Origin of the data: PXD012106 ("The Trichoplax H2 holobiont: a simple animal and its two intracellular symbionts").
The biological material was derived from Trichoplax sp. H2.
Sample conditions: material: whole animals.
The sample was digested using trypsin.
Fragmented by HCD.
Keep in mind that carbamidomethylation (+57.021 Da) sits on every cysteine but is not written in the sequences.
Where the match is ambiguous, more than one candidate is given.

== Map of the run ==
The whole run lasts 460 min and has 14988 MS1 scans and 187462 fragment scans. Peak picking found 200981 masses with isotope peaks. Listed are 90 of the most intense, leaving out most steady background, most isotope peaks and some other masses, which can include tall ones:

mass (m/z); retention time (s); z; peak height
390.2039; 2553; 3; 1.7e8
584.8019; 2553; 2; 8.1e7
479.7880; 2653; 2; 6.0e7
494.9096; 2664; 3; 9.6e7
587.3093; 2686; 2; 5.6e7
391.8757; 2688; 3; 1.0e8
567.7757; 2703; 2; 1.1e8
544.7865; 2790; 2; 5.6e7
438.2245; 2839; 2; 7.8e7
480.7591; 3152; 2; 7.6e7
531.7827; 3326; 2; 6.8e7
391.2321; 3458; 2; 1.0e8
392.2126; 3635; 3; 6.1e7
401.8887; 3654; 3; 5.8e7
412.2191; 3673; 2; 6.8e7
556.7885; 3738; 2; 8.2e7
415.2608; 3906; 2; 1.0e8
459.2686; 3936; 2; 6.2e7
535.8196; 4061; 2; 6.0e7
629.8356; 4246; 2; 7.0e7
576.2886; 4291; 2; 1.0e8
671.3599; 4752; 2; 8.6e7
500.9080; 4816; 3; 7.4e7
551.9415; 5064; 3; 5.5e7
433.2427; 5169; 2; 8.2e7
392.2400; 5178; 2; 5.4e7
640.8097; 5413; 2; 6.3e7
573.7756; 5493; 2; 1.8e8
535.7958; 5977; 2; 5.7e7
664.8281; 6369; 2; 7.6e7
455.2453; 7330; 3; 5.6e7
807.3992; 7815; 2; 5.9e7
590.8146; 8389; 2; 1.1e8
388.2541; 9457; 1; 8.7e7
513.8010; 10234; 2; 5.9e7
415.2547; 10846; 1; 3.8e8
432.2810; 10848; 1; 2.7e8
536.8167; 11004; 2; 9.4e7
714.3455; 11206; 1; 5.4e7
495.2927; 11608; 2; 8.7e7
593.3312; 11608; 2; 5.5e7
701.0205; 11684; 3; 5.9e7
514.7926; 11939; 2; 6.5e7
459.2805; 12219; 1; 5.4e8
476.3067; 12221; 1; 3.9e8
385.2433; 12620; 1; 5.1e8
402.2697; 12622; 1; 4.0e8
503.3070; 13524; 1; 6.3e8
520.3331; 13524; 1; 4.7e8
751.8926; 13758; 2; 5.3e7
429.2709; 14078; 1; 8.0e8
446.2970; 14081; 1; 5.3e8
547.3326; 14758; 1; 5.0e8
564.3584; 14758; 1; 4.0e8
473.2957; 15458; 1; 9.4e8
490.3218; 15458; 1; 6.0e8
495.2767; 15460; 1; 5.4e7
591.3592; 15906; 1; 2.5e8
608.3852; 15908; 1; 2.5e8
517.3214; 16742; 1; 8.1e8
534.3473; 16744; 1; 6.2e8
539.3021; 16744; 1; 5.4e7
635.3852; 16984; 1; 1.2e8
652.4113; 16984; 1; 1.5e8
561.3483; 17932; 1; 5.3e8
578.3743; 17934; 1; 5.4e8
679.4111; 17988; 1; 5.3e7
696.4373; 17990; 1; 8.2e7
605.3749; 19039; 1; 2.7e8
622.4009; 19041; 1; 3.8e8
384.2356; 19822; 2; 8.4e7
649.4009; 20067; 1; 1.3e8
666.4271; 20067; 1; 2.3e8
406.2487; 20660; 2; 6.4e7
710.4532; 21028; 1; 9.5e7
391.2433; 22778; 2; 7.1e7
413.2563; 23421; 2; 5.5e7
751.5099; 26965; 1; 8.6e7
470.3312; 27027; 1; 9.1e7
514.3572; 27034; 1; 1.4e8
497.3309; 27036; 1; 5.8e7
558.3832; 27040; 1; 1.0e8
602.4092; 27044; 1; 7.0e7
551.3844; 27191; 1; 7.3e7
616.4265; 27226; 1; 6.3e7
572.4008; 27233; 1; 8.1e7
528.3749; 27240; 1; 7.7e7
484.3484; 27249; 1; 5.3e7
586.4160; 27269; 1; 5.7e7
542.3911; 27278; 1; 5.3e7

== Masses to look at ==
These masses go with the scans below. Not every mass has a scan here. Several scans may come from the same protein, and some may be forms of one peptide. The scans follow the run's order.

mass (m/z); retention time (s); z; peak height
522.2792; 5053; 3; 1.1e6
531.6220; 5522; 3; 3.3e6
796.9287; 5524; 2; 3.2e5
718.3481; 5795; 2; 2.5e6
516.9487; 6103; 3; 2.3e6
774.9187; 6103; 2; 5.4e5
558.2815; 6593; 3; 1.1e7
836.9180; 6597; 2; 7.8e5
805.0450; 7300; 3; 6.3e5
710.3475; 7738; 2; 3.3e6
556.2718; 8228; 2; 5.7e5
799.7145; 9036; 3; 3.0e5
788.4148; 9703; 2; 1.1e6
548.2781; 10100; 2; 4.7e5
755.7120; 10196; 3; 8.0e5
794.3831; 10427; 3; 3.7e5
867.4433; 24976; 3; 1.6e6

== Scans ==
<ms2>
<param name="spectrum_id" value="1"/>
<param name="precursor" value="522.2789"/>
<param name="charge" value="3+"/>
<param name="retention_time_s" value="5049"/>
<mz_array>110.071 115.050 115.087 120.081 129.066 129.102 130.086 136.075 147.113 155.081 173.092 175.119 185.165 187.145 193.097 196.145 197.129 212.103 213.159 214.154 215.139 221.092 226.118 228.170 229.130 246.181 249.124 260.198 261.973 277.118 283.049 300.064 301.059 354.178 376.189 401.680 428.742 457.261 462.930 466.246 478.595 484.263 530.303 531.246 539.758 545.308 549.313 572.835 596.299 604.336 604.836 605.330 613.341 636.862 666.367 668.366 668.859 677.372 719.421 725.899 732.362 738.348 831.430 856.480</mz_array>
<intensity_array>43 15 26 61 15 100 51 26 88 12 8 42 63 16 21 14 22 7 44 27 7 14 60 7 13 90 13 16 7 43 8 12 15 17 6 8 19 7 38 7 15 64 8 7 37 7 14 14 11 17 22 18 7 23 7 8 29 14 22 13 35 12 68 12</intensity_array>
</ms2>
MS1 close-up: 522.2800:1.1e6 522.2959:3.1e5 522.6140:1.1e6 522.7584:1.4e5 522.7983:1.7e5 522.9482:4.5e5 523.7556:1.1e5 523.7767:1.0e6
Peaks accounted for: 147.113 -> y_1, 260.198 -> y_2, 187.145 -> y_3^2, 719.421 -> y_6, 856.480 -> y_7, 428.742 -> y_7^2, 549.313 -> y_9^2, 613.341 -> y_10^2, 677.372 -> y_11^2, 725.899 -> y_12^2, 115.050 -> b_2, 212.103 -> b_3, 129.102 -> y_1-H2O, 130.086 -> y_1-NH3, 484.263 -> y_8-NH3^2, 604.836 -> y_10-NH3^2, 668.859 -> y_11-NH3^2, 354.178 -> int PQQ, 110.071 -> imm(H)
Sequence: GGPQQIQHAQM[Oxidation]IIK
How sure: 99%
Protein: K Homology domain-containing protein (TRIADDRAFT_53440, B3RP85, Trichoplax adhaerens)

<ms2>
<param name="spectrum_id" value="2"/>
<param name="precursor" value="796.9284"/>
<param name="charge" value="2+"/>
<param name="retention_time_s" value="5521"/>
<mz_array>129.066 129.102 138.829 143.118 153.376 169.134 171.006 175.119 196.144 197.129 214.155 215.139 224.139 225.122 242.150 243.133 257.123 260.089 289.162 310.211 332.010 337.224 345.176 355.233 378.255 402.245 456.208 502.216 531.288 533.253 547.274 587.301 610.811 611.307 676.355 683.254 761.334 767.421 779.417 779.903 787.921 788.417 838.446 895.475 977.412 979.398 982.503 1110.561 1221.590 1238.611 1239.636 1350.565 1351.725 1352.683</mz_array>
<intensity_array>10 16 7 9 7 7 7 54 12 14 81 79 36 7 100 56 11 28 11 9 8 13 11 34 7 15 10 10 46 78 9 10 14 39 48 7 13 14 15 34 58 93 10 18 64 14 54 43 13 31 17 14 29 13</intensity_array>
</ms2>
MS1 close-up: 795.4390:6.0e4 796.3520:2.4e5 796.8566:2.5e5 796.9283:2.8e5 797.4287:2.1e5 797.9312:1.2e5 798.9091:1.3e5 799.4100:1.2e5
Peaks accounted for: 175.119 -> y_1, 289.162 -> y_2, 402.245 -> y_3, 531.288 -> y_4, 767.421 -> y_6, 838.446 -> y_7, 895.475 -> y_8, 982.503 -> y_9, 1110.561 -> y_10, 1238.611 -> y_11, 676.355 -> y_12^2, 242.150 -> b_2, 355.233 -> b_3, 547.274 -> y_10-NH3^2, 1221.590 -> y_11-NH3, 610.811 -> y_11-H2O^2, 611.307 -> y_11-NH3^2, 224.139 -> b_2-H2O, 225.122 -> b_2-NH3, 337.224 -> b_3-H2O, 587.301 -> b_11-H2O^2, 214.155 -> a_2, 787.921 -> precursor-H2O^2, 788.417 -> precursor-NH3^2, 129.066 -> int GA, 215.139 -> int EL-CO, 243.133 -> int EL, 257.123 -> int QQ
Sequence: QIIQQSGAHVELNR
How sure: 99%
Protein: K Homology domain-containing protein (TRIADDRAFT_53440, B3RP85, Trichoplax adhaerens)

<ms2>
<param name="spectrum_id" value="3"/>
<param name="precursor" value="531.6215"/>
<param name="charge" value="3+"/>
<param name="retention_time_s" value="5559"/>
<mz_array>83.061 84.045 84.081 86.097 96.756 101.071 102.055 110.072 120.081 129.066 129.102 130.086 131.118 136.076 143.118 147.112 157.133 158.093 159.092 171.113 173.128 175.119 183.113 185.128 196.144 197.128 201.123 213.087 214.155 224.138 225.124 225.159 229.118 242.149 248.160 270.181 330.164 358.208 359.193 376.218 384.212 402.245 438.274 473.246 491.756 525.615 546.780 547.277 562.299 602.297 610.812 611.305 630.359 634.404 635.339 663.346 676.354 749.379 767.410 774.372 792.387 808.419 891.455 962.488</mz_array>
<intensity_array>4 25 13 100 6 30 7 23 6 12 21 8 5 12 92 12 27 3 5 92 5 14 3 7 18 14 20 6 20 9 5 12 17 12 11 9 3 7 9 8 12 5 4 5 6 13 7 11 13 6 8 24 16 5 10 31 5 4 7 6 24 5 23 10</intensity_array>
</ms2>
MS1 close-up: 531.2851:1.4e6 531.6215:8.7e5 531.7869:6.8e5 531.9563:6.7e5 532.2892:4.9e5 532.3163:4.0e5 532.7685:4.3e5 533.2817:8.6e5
The same neutral mass as scan 2, in a different charge state. The peaks in common include scan 2's b_2, y_1, y_3, y_6 and y_12^2.
Peaks accounted for: 175.119 -> y_1, 402.245 -> y_3, 630.359 -> y_5, 767.410 -> y_6, 384.212 -> y_6^2, 491.756 -> y_9^2, 676.354 -> y_12^2, 242.149 -> b_2, 158.093 -> y_1-NH3, 546.780 -> y_10-H2O^2, 547.277 -> y_10-NH3^2, 610.812 -> y_11-H2O^2, 611.305 -> y_11-NH3^2, 224.138 -> b_2-H2O, 225.124 -> b_2-NH3, 473.246 -> b_9-H2O^2, 101.071 -> a_1, 214.155 -> a_2, 525.615 -> precursor-H2O^3, 84.045 -> imm(E-H2O), 86.097 -> imm(L/I), 102.055 -> imm(E), 110.072 -> imm(H)
Sequence: QIIQQSGAHVELNR
How sure: 90%
Protein: K Homology domain-containing protein (TRIADDRAFT_53440, B3RP85, Trichoplax adhaerens)

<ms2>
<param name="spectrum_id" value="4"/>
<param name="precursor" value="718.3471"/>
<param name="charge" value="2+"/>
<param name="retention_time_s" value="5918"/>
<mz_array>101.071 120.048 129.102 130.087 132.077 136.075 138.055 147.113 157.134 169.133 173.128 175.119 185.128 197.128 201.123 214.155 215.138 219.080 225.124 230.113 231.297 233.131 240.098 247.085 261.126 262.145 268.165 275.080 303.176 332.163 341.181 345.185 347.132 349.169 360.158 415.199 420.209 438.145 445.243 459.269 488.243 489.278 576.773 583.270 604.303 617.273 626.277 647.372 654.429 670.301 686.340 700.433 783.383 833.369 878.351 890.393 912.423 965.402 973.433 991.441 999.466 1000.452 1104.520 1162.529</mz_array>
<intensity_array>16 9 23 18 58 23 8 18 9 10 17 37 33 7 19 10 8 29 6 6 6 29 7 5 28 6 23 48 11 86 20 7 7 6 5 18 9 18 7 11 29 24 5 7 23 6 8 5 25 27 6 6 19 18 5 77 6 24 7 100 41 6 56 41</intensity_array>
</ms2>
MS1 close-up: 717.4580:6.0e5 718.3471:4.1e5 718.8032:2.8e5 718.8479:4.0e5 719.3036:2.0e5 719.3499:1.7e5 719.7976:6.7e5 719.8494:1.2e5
Peaks accounted for: 175.119 -> y_1, 303.176 -> y_2, 489.278 -> y_4, 604.303 -> y_5, 833.369 -> y_7, 890.393 -> y_8, 991.441 -> y_9, 1104.520 -> y_10, 626.277 -> y_11^2, 185.128 -> b_2, 332.163 -> b_3, 445.243 -> b_4, 973.433 -> y_9-H2O, 617.273 -> y_11-H2O^2, 268.165 -> b_3-CH4SO, 157.134 -> a_2, 686.340 -> precursor-CH4SO^2, 101.071 -> imm(Q)
Sequence: IAM[Oxidation]LTGNDDSVQR
How sure: 99%
Protein: K Homology domain-containing protein (TRIADDRAFT_53440, B3RP85, Trichoplax adhaerens)

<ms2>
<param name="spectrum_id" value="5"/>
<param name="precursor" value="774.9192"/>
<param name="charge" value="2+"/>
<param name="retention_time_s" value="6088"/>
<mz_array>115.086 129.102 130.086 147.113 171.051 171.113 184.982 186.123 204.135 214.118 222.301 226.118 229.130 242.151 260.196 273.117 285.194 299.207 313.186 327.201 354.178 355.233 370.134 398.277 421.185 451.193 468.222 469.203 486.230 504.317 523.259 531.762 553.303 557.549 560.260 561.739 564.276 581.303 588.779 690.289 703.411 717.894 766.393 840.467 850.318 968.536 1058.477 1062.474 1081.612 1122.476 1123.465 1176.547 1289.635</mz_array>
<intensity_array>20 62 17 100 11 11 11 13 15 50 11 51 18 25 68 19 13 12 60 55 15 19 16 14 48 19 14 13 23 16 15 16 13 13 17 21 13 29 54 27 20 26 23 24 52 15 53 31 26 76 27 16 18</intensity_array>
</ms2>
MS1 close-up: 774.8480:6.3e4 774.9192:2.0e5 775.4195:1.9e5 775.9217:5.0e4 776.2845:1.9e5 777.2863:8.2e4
Compared with scan 1, this peptide measures about 15.99 Da lighter. Shared peaks include that scan's y_1 and y_2. Moved by the same mass, divided by the ion's charge: that scan's y_12^2 to 717.894.
Peaks accounted for: 147.113 -> y_1, 260.196 -> y_2, 504.317 -> y_4, 703.411 -> y_6, 840.467 -> y_7, 968.536 -> y_8, 1081.612 -> y_9, 717.894 -> y_12^2, 468.222 -> b_5, 581.303 -> b_6, 523.259 -> b_10^2, 1176.547 -> b_11, 588.779 -> b_11^2, 1289.635 -> b_12, 129.102 -> y_1-H2O, 130.086 -> y_1-NH3, 451.193 -> b_5-NH3, 564.276 -> b_6-NH3, 553.303 -> a_6, 766.393 -> precursor-NH3^2
Sequence: GGPQQIQHAQMIIK
How sure: 99%
Protein: K Homology domain-containing protein (TRIADDRAFT_53440, B3RP85, Trichoplax adhaerens)

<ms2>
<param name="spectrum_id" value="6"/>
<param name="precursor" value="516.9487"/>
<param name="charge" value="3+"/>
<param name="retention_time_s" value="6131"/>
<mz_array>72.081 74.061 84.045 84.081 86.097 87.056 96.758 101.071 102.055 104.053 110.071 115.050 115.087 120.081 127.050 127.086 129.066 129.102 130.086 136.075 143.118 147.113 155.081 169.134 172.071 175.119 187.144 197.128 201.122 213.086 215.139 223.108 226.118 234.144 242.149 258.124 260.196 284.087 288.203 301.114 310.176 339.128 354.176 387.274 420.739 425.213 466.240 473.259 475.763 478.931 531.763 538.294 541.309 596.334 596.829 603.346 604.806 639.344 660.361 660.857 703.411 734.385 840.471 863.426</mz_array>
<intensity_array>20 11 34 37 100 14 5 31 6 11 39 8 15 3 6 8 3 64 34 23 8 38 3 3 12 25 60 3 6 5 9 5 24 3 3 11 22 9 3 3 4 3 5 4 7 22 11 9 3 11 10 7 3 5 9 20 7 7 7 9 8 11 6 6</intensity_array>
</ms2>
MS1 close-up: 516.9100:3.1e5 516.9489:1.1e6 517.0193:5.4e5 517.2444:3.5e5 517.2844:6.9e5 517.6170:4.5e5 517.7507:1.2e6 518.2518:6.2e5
The same neutral mass as scan 5, at another charge. Recurring here: that scan's y_1, y_2, y_6 and y_7.
Peaks accounted for: 147.113 -> y_1, 74.061 -> y_1^2, 260.196 -> y_2, 187.144 -> y_3^2, 703.411 -> y_6, 840.471 -> y_7, 420.739 -> y_7^2, 541.309 -> y_9^2, 478.931 -> y_12^3, 115.050 -> b_2, 129.102 -> y_1-H2O, 130.086 -> y_1-NH3, 596.829 -> y_10-NH3^2, 660.857 -> y_11-NH3^2, 87.056 -> a_2, 127.086 -> int GP-CO, 155.081 -> int GP, 226.118 -> int PQ, 242.149 -> int QI, 354.176 -> int PQQ, 84.045 -> imm(Q-NH3), 84.081 -> imm(K-NH3), 86.097 -> imm(L/I), 101.071 -> imm(Q), 104.053 -> imm(M), 110.071 -> imm(H)
Sequence: GGPQQIQHAQMIIK
How sure: 99%
Protein: K Homology domain-containing protein (TRIADDRAFT_53440, B3RP85, Trichoplax adhaerens)
Probable co-eluting peptide: GNEMSEVLR, 2+, precursor 517.75. Ions: 172.071 -> b_2, 175.119 -> y_1, 288.203 -> y_2, 301.114 -> b_3, 603.346 -> y_5, 734.385 -> y_6, 863.426 -> y_7

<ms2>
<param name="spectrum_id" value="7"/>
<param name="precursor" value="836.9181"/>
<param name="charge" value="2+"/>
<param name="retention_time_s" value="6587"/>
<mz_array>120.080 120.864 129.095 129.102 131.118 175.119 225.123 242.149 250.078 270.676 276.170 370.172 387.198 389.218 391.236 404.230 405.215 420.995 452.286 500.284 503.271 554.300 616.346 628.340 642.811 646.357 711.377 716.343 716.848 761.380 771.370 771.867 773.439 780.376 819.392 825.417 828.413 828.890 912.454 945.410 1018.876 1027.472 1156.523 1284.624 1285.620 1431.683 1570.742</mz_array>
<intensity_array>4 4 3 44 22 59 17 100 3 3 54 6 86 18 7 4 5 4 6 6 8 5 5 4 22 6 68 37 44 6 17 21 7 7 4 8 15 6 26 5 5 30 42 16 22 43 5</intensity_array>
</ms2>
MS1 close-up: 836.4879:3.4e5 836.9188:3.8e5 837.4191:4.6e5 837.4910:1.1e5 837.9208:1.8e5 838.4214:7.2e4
Peaks accounted for: 175.119 -> y_1, 387.198 -> y_3, 500.284 -> y_4, 711.377 -> y_6, 825.417 -> y_7, 912.454 -> y_8, 1027.472 -> y_9, 1156.523 -> y_10, 1284.624 -> y_11, 642.811 -> y_11^2, 1431.683 -> y_12, 716.343 -> y_12^2, 780.376 -> y_13^2, 242.149 -> b_2, 389.218 -> b_3, 646.357 -> b_5, 761.380 -> b_6, 370.172 -> y_3-NH3, 771.370 -> y_13-H2O^2, 771.867 -> y_13-NH3^2, 225.123 -> b_2-NH3, 628.340 -> b_5-H2O, 828.413 -> precursor-NH3^2, 276.170 -> int FK, 404.230 -> int QFK, 405.215 -> int FKE, 120.080 -> imm(F), 716.848 -> y_12^2 M+1, 1285.620 -> y_11 M+1
Sequence: IQFKEDSNPNLPDR
How sure: 99%
Protein: K Homology domain-containing protein (TRIADDRAFT_53440, B3RP85, Trichoplax adhaerens)

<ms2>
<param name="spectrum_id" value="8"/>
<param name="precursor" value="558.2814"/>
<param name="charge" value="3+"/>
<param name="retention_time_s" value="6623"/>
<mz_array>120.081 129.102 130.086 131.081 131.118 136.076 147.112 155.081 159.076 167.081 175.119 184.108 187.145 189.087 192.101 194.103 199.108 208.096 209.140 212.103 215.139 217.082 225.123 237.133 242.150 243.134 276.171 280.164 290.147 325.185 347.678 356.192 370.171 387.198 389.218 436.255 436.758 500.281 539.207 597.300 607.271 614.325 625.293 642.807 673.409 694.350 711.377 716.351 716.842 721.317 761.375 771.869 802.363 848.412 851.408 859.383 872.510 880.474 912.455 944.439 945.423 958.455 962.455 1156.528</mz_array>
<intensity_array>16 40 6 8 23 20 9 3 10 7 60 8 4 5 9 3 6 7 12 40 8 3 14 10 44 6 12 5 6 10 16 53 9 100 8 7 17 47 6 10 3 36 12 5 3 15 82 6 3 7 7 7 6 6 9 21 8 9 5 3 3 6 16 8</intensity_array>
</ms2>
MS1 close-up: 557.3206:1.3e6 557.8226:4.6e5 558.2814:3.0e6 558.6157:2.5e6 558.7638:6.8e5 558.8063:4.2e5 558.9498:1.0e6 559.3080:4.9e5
Same neutral mass as scan 7, in a different charge state. Shared peaks include scan 7's y_1, y_3, y_4, y_6, y_8, y_10, y_11^2 and y_12^2.
Peaks accounted for: 175.119 -> y_1, 290.147 -> y_2, 387.198 -> y_3, 194.103 -> y_3^2, 500.281 -> y_4, 614.325 -> y_5, 711.377 -> y_6, 356.192 -> y_6^2, 912.455 -> y_8, 1156.528 -> y_10, 642.807 -> y_11^2, 716.351 -> y_12^2, 242.150 -> b_2, 389.218 -> b_3, 761.375 -> b_6, 848.412 -> b_7, 962.455 -> b_8, 370.171 -> y_3-NH3, 597.300 -> y_5-NH3, 694.350 -> y_6-NH3, 347.678 -> y_6-NH3^2, 225.123 -> b_2-NH3, 944.439 -> b_8-H2O, 945.423 -> b_8-NH3, 184.108 -> int NP-CO, 212.103 -> int NP, 276.171 -> int FK, 325.185 -> int PNL, 120.081 -> imm(F)
Sequence: IQFKEDSNPNLPDR
How sure: 99%
Protein: K Homology domain-containing protein (TRIADDRAFT_53440, B3RP85, Trichoplax adhaerens)

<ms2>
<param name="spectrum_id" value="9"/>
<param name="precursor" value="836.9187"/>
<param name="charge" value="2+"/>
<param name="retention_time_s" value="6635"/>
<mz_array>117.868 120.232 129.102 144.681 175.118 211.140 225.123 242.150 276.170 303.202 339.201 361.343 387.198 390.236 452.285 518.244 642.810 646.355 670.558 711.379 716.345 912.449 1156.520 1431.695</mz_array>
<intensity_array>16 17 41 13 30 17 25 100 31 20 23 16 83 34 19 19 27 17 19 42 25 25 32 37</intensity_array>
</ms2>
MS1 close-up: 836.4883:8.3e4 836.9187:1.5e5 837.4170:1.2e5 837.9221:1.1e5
The same neutral mass as scan 8, in a different charge state and at about the same time. Recurring here: that scan's b_2, y_1, y_3, y_6, y_8, y_10, y_11^2 and y_12^2.
Peaks accounted for: 175.118 -> y_1, 387.198 -> y_3, 711.379 -> y_6, 912.449 -> y_8, 1156.520 -> y_10, 642.810 -> y_11^2, 1431.695 -> y_12, 716.345 -> y_12^2, 242.150 -> b_2, 646.355 -> b_5, 225.123 -> b_2-NH3, 276.170 -> int FK
Sequence: IQFKEDSNPNLPDR
How sure: 99%
Protein: K Homology domain-containing protein (TRIADDRAFT_53440, B3RP85, Trichoplax adhaerens)

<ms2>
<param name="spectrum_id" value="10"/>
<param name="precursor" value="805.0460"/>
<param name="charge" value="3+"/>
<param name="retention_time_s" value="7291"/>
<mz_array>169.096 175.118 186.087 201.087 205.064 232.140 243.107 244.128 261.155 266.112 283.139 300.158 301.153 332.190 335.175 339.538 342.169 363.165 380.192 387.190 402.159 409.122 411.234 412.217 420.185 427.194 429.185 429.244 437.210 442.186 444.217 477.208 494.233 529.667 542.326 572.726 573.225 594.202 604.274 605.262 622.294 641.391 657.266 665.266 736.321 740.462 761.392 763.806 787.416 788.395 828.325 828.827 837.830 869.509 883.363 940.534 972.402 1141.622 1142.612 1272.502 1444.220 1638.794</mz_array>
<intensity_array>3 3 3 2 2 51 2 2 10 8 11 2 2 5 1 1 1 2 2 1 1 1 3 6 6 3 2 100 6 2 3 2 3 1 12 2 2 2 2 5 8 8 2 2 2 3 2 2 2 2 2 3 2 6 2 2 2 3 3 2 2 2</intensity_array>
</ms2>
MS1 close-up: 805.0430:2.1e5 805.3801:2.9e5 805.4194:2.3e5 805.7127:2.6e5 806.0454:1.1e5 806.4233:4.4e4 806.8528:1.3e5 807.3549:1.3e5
Peaks accounted for: 261.155 -> y_2, 332.190 -> y_3, 429.244 -> y_4, 542.326 -> y_5, 641.391 -> y_6, 740.462 -> y_7, 869.509 -> y_8, 940.534 -> y_9, 1141.622 -> y_12, 186.087 -> b_2, 283.139 -> b_3, 380.192 -> b_4, 437.210 -> b_5, 494.233 -> b_6, 622.294 -> b_7, 883.363 -> b_10, 1272.502 -> b_14, 244.128 -> y_2-NH3, 411.234 -> y_4-H2O, 412.217 -> y_4-NH3, 266.112 -> b_3-NH3, 363.165 -> b_4-NH3, 420.185 -> b_5-NH3, 477.208 -> b_6-NH3, 604.274 -> b_7-H2O, 605.262 -> b_7-NH3, 169.096 -> int PA, 201.087 -> int AE, 205.064 -> int GM[Oxidation], 243.107 -> int GGQ, 409.122 -> int GGM[Oxidation]M[Oxidation]
Sequence: QGPPGGQGGM[Oxidation]M[Oxidation]GGQGGSAEVVIPANK
How sure: 99%
Protein: K Homology domain-containing protein (TRIADDRAFT_53440, B3RP85, Trichoplax adhaerens)

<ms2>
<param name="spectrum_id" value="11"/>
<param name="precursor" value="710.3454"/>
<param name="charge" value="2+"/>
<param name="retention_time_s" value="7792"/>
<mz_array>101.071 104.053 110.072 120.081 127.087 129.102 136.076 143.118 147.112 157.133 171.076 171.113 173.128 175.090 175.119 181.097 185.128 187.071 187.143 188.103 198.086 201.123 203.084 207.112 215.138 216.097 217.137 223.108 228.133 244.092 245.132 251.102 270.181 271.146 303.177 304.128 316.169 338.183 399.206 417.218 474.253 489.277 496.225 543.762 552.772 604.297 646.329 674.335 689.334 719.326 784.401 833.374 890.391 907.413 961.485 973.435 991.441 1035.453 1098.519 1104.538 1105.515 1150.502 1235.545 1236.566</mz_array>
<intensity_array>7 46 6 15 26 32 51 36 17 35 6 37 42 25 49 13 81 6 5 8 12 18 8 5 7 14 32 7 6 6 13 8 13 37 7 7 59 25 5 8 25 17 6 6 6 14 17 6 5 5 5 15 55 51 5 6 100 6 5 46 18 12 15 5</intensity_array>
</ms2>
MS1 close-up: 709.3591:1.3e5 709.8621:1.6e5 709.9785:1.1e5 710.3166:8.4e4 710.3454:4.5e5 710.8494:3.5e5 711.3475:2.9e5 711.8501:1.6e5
Relative to scan 4, the neutral mass is about 16.00 Da lighter. Recurring here: scan 4's b_2, y_1, y_2, y_4, y_7, y_8, y_9 and y_10. Shifted by that mass: that scan's b_3 to 316.169.
Peaks accounted for: 175.119 -> y_1, 303.177 -> y_2, 489.277 -> y_4, 719.326 -> y_6, 833.374 -> y_7, 890.391 -> y_8, 991.441 -> y_9, 496.225 -> y_9^2, 1104.538 -> y_10, 552.772 -> y_10^2, 185.128 -> b_2, 316.169 -> b_3, 973.435 -> y_9-H2O, 543.762 -> y_10-H2O^2, 157.133 -> a_2, 175.090 -> int AM-CO, 187.143 -> int LT-CO, 203.084 -> int AM, 215.138 -> int LT, 217.137 -> int ML-CO, 228.133 -> int VQ, 245.132 -> int ML, 417.218 -> int AMLT, 101.071 -> imm(Q), 104.053 -> imm(M)
Sequence: IAMLTGNDDSVQR
How sure: 99%
Protein: K Homology domain-containing protein (TRIADDRAFT_53440, B3RP85, Trichoplax adhaerens)

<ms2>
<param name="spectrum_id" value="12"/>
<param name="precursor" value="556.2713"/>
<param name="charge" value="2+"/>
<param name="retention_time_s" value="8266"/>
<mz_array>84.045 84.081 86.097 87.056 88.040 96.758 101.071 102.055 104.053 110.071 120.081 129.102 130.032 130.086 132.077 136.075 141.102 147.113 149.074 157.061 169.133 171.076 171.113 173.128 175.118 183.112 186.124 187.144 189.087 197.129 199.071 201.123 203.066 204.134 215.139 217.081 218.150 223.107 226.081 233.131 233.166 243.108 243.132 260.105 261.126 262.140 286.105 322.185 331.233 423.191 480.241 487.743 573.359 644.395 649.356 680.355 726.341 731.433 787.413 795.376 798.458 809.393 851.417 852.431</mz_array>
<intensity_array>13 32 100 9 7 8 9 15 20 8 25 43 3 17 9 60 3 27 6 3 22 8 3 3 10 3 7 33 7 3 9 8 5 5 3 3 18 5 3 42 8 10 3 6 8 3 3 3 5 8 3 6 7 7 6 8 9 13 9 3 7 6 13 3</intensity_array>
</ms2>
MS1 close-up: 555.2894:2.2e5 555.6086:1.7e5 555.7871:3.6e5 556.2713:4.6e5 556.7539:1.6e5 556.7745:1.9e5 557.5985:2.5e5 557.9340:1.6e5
Peaks accounted for: 147.113 -> y_1, 423.191 -> y_3, 649.356 -> y_5, 851.417 -> y_7, 261.126 -> b_2, 129.102 -> y_1-H2O, 130.086 -> y_1-NH3, 787.413 -> y_7-CH4SO, 197.129 -> b_2-CH4SO, 233.131 -> a_2, 84.045 -> imm(E-H2O), 84.081 -> imm(K-NH3), 86.097 -> imm(L/I), 88.040 -> imm(D), 102.055 -> imm(E), 104.053 -> imm(M)
Sequence: M[Oxidation]ISDLIM[Oxidation]EK
How sure: 95%
Protein: K Homology domain-containing protein (TRIADDRAFT_53440, B3RP85, Trichoplax adhaerens)

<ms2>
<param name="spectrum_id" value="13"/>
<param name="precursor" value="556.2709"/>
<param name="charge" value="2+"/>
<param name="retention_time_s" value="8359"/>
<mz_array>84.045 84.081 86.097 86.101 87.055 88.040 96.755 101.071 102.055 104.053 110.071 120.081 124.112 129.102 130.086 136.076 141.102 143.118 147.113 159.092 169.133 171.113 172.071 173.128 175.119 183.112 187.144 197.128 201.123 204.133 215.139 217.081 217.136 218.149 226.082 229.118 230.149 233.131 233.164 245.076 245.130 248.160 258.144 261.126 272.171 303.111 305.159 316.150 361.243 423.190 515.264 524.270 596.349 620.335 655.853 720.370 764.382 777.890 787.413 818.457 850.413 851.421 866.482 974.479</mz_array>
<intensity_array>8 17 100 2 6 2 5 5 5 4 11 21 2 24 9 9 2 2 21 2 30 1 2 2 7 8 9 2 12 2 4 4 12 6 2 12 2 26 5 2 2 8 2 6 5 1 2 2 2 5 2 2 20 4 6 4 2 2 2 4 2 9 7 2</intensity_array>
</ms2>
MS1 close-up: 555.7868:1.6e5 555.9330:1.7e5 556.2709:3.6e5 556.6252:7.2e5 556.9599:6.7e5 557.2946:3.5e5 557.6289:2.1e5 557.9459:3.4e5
The same precursor as scan 12, but 2 min later. Recurring here: scan 12's b_2, y_1, y_3 and y_7.
Peaks accounted for: 147.113 -> y_1, 423.190 -> y_3, 764.382 -> y_6, 851.421 -> y_7, 261.126 -> b_2, 129.102 -> y_1-H2O, 130.086 -> y_1-NH3, 258.144 -> y_2-H2O, 787.413 -> y_7-CH4SO, 197.128 -> b_2-CH4SO, 233.131 -> a_2, 524.270 -> precursor-CH4SO^2, 316.150 -> int ISD, 84.045 -> imm(E-H2O), 84.081 -> imm(K-NH3), 86.097 -> imm(L/I), 88.040 -> imm(D), 102.055 -> imm(E), 104.053 -> imm(M)
Sequence: M[Oxidation]ISDLIM[Oxidation]EK
How sure: 95%
Protein: K Homology domain-containing protein (TRIADDRAFT_53440, B3RP85, Trichoplax adhaerens)

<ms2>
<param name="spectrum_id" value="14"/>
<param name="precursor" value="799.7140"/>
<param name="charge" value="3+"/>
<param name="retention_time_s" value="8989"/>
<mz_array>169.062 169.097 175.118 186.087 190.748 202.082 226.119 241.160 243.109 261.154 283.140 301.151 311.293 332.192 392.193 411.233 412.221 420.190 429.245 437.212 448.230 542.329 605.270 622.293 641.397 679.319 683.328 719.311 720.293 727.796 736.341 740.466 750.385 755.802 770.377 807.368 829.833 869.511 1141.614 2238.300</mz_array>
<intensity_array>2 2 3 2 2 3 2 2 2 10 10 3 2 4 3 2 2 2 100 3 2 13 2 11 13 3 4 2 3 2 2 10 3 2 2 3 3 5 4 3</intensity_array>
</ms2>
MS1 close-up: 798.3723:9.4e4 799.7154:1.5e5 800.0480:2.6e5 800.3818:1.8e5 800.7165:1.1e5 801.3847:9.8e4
Against scan 10, this peptide measures about 16.00 Da lighter. The peaks in common include scan 10's y_2, y_3, y_4, y_5, y_6, y_7, y_8 and y_12.
Peaks accounted for: 261.154 -> y_2, 332.192 -> y_3, 429.245 -> y_4, 542.329 -> y_5, 641.397 -> y_6, 740.466 -> y_7, 869.511 -> y_8, 1141.614 -> y_12, 186.087 -> b_2, 283.140 -> b_3, 437.212 -> b_5, 622.293 -> b_7, 679.319 -> b_8, 736.341 -> b_9, 411.233 -> y_4-H2O, 412.221 -> y_4-NH3, 169.062 -> b_2-NH3, 420.190 -> b_5-NH3, 605.270 -> b_7-NH3, 719.311 -> b_9-NH3, 169.097 -> int PA, 202.082 -> int GGS, 243.109 -> int GGQ
Sequence: QGPPGGQGGMM[Oxidation]GGQGGSAEVVIPANK
How sure: 55%
Other candidates: QGPPGGQGGM[Oxidation]MGGQGGSAEVVIPANK 40%
Protein: K Homology domain-containing protein (TRIADDRAFT_53440, B3RP85, Trichoplax adhaerens)

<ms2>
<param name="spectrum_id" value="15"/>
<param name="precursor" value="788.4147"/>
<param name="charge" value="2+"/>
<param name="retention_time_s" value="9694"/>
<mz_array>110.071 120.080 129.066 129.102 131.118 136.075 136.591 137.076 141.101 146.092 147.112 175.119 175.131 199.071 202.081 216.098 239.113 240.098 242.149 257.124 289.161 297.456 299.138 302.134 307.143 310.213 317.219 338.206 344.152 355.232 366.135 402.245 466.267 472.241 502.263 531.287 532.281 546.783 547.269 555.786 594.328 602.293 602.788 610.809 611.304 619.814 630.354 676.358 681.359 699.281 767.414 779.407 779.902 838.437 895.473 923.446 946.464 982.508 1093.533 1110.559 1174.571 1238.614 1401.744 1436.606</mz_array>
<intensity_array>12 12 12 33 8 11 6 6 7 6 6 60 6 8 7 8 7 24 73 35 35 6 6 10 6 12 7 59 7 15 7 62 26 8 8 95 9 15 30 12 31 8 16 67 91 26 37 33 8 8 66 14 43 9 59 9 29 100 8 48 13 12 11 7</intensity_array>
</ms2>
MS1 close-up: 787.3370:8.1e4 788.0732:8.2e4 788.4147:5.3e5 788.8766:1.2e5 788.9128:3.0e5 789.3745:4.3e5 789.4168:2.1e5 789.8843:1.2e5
Relative to scan 2, the neutral mass is about 17.03 Da lighter. Recurring here: that scan's y_4, y_6, y_7, y_8, y_9, y_10, y_11 and y_12^2. Shifted by that mass: that scan's b_3 to 338.206.
Peaks accounted for: 175.119 -> y_1, 289.161 -> y_2, 402.245 -> y_3, 531.287 -> y_4, 630.354 -> y_5, 767.414 -> y_6, 838.437 -> y_7, 895.473 -> y_8, 982.508 -> y_9, 1110.559 -> y_10, 555.786 -> y_10^2, 1238.614 -> y_11, 619.814 -> y_11^2, 676.358 -> y_12^2, 338.206 -> b_3, 466.267 -> b_4, 594.328 -> b_5, 681.359 -> b_6, 946.464 -> b_9, 1174.571 -> b_11, 1093.533 -> y_10-NH3, 546.783 -> y_10-H2O^2, 547.269 -> y_10-NH3^2, 610.809 -> y_11-H2O^2, 611.304 -> y_11-NH3^2, 310.213 -> a_3, 779.407 -> precursor-H2O^2, 779.902 -> precursor-NH3^2, 129.066 -> int GA, 216.098 -> int QS, 242.149 -> int IQ, 257.124 -> int QQ, 355.232 -> int IIQ, 110.071 -> imm(H)
Sequence: [Gln->pyro-Glu]-QIIQQSGAHVELNR
How sure: 99%
Protein: K Homology domain-containing protein (TRIADDRAFT_53440, B3RP85, Trichoplax adhaerens)

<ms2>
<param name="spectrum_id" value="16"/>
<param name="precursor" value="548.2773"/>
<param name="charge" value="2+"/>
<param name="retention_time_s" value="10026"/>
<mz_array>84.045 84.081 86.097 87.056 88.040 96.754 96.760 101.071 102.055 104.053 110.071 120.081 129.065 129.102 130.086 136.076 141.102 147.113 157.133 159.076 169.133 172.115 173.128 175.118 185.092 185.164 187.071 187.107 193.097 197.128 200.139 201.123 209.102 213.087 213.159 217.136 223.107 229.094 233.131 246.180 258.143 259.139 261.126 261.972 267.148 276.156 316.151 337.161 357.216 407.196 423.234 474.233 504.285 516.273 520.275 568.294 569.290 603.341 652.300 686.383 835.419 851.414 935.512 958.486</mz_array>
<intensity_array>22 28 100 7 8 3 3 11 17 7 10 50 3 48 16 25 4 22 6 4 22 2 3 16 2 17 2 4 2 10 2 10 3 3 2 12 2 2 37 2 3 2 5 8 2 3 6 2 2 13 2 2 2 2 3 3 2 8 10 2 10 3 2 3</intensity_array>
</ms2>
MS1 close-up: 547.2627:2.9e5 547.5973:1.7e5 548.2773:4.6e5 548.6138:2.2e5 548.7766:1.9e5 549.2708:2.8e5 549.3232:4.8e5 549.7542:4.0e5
Against scan 13, this peptide measures about 15.99 Da lighter. The peaks in common include scan 13's b_2 and y_1. Shifted by that mass: scan 13's y_3 to 407.196, y_7 to 835.419.
Peaks accounted for: 147.113 -> y_1, 276.156 -> y_2, 407.196 -> y_3, 520.275 -> y_4, 835.419 -> y_7, 261.126 -> b_2, 129.102 -> y_1-H2O, 130.086 -> y_1-NH3, 258.143 -> y_2-H2O, 197.128 -> b_2-CH4SO, 233.131 -> a_2, 516.273 -> precursor-CH4SO^2, 316.151 -> int ISD, 84.045 -> imm(E-H2O), 84.081 -> imm(K-NH3), 86.097 -> imm(L/I), 88.040 -> imm(D), 102.055 -> imm(E), 104.053 -> imm(M)
Sequence: M[Oxidation]ISDLIMEK
How sure: 95%
Protein: K Homology domain-containing protein (TRIADDRAFT_53440, B3RP85, Trichoplax adhaerens)

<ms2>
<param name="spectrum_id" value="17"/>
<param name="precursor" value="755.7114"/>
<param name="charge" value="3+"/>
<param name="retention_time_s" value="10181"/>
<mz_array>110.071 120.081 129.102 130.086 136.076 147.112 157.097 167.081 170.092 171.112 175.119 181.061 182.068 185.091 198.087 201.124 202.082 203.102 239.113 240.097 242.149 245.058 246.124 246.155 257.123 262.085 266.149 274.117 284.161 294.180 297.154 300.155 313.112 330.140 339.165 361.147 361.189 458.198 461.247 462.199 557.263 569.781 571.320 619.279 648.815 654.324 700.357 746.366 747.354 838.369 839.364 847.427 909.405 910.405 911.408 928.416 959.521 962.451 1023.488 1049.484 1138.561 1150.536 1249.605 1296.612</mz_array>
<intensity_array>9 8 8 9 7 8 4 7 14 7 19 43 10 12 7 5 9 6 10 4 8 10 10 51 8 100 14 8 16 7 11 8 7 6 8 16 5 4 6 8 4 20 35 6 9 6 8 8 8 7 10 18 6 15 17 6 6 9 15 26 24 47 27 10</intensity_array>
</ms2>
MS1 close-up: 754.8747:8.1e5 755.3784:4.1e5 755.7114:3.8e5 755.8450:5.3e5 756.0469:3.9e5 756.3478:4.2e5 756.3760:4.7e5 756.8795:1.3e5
Peaks accounted for: 175.119 -> y_1, 619.279 -> y_6, 928.416 -> y_9, 1138.561 -> y_11, 569.781 -> y_11^2, 1296.612 -> y_13, 648.815 -> y_13^2, 202.082 -> b_2, 330.140 -> b_3, 458.198 -> b_4, 557.263 -> b_5, 910.405 -> y_9-H2O, 911.408 -> y_9-NH3, 1023.488 -> y_10-H2O, 313.112 -> b_3-NH3, 242.149 -> int ALG, 300.155 -> int IDA, 110.071 -> imm(H)
Sequence: SNQQVIDALGTPITAHGDQSGR
How sure: 90%
Protein: Mitochondrial import inner membrane translocase subunit Tim21 (TRIADDRAFT_55724, B3RVP3, Trichoplax adhaerens)
Probable co-eluting peptide: NM[Oxidation]VTSDFEPLDAR, 2+, precursor 755.85. Ions: 246.155 -> y_2, 262.085 -> b_2, 462.199 -> b_4, 571.320 -> y_5, 700.357 -> y_6, 847.427 -> y_7, 962.451 -> y_8, 1049.484 -> y_9, 1150.536 -> y_10, 1249.605 -> y_11

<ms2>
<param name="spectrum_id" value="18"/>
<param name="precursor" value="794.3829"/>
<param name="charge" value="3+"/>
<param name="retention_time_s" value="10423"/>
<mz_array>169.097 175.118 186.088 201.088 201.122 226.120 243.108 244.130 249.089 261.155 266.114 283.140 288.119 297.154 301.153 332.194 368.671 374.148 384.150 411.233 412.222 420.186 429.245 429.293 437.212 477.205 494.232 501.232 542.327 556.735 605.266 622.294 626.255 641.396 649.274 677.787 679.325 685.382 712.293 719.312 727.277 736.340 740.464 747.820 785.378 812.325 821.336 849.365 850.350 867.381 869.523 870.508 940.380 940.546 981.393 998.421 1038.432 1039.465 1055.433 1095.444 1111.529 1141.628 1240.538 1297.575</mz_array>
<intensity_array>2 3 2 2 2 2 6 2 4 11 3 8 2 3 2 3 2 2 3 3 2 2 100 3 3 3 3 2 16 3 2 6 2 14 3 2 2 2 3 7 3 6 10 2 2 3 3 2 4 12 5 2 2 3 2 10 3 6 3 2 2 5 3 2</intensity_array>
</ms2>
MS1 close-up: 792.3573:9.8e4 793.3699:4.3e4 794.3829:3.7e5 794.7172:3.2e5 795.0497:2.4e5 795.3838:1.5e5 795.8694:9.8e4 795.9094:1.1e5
Against scan 10, the neutral mass is about 31.99 Da lighter. Shared peaks include scan 10's y_3, y_4, y_5, y_6, y_7, y_8, y_9 and y_12. Moved by the same mass: that scan's b_14 to 1240.538.
Peaks accounted for: 261.155 -> y_2, 332.194 -> y_3, 429.245 -> y_4, 542.327 -> y_5, 641.396 -> y_6, 740.464 -> y_7, 869.523 -> y_8, 940.546 -> y_9, 1141.628 -> y_12, 186.088 -> b_2, 283.140 -> b_3, 437.212 -> b_5, 494.232 -> b_6, 622.294 -> b_7, 679.325 -> b_8, 736.340 -> b_9, 867.381 -> b_10, 998.421 -> b_11, 1055.433 -> b_12, 1240.538 -> b_14, 244.130 -> y_2-NH3, 411.233 -> y_4-H2O, 412.222 -> y_4-NH3, 266.114 -> b_3-NH3, 420.186 -> b_5-NH3, 477.205 -> b_6-NH3, 605.266 -> b_7-NH3, 719.312 -> b_9-NH3, 849.365 -> b_10-H2O, 850.350 -> b_10-NH3, 981.393 -> b_11-NH3, 1038.432 -> b_12-NH3, 1095.444 -> b_13-NH3, 169.097 -> int PA, 201.088 -> int AE, 243.108 -> int GGQ, 288.119 -> int SAE, 374.148 -> int QGGM
Sequence: QGPPGGQGGMMGGQGGSAEVVIPANK
How sure: 99%
Protein: K Homology domain-containing protein (TRIADDRAFT_53440, B3RP85, Trichoplax adhaerens)

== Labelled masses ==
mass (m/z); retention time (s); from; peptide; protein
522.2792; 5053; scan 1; GGPQQIQHAQM[Oxidation]IIK; K Homology domain-containing protein (B3RP85)
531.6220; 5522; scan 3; QIIQQSGAHVELNR; K Homology domain-containing protein (B3RP85)
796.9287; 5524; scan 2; QIIQQSGAHVELNR; K Homology domain-containing protein (B3RP85)
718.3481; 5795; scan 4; IAM[Oxidation]LTGNDDSVQR; K Homology domain-containing protein (B3RP85)
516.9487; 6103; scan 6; GGPQQIQHAQMIIK; K Homology domain-containing protein (B3RP85)
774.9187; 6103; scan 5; GGPQQIQHAQMIIK; K Homology domain-containing protein (B3RP85)
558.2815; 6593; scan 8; IQFKEDSNPNLPDR; K Homology domain-containing protein (B3RP85)
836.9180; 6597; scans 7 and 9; IQFKEDSNPNLPDR; K Homology domain-containing protein (B3RP85)
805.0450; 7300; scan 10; QGPPGGQGGM[Oxidation]M[Oxidation]GGQGGSAEVVIPANK; K Homology domain-containing protein (B3RP85)
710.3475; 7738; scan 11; IAMLTGNDDSVQR; K Homology domain-containing protein (B3RP85)
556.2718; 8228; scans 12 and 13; M[Oxidation]ISDLIM[Oxidation]EK; K Homology domain-containing protein (B3RP85)
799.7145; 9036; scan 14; QGPPGGQGGMM[Oxidation]GGQGGSAEVVIPANK (site uncertain); K Homology domain-containing protein (B3RP85)
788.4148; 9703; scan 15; [Gln->pyro-Glu]-QIIQQSGAHVELNR; K Homology domain-containing protein (B3RP85)
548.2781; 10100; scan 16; M[Oxidation]ISDLIMEK; K Homology domain-containing protein (B3RP85)
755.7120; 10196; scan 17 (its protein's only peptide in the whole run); SNQQVIDALGTPITAHGDQSGR; Mitochondrial import inner membrane translocase subunit Tim21 (B3RVP3) (rests on one peptide)
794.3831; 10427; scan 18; QGPPGGQGGMMGGQGGSAEVVIPANK; K Homology domain-containing protein (B3RP85)
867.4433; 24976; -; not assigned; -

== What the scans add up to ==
- Scans 1, 2, 3, 4, 5, 6, 7, 8, 9, 10, 11, 12, 13, 14, 15, 16 and 18: 6 peptides of K Homology domain-containing protein (TRIADDRAFT_53440, B3RP85, Trichoplax adhaerens). These scans cover residues 324-350, 354-362, 365-390, 404-417 and 432-445 of its 634 residues.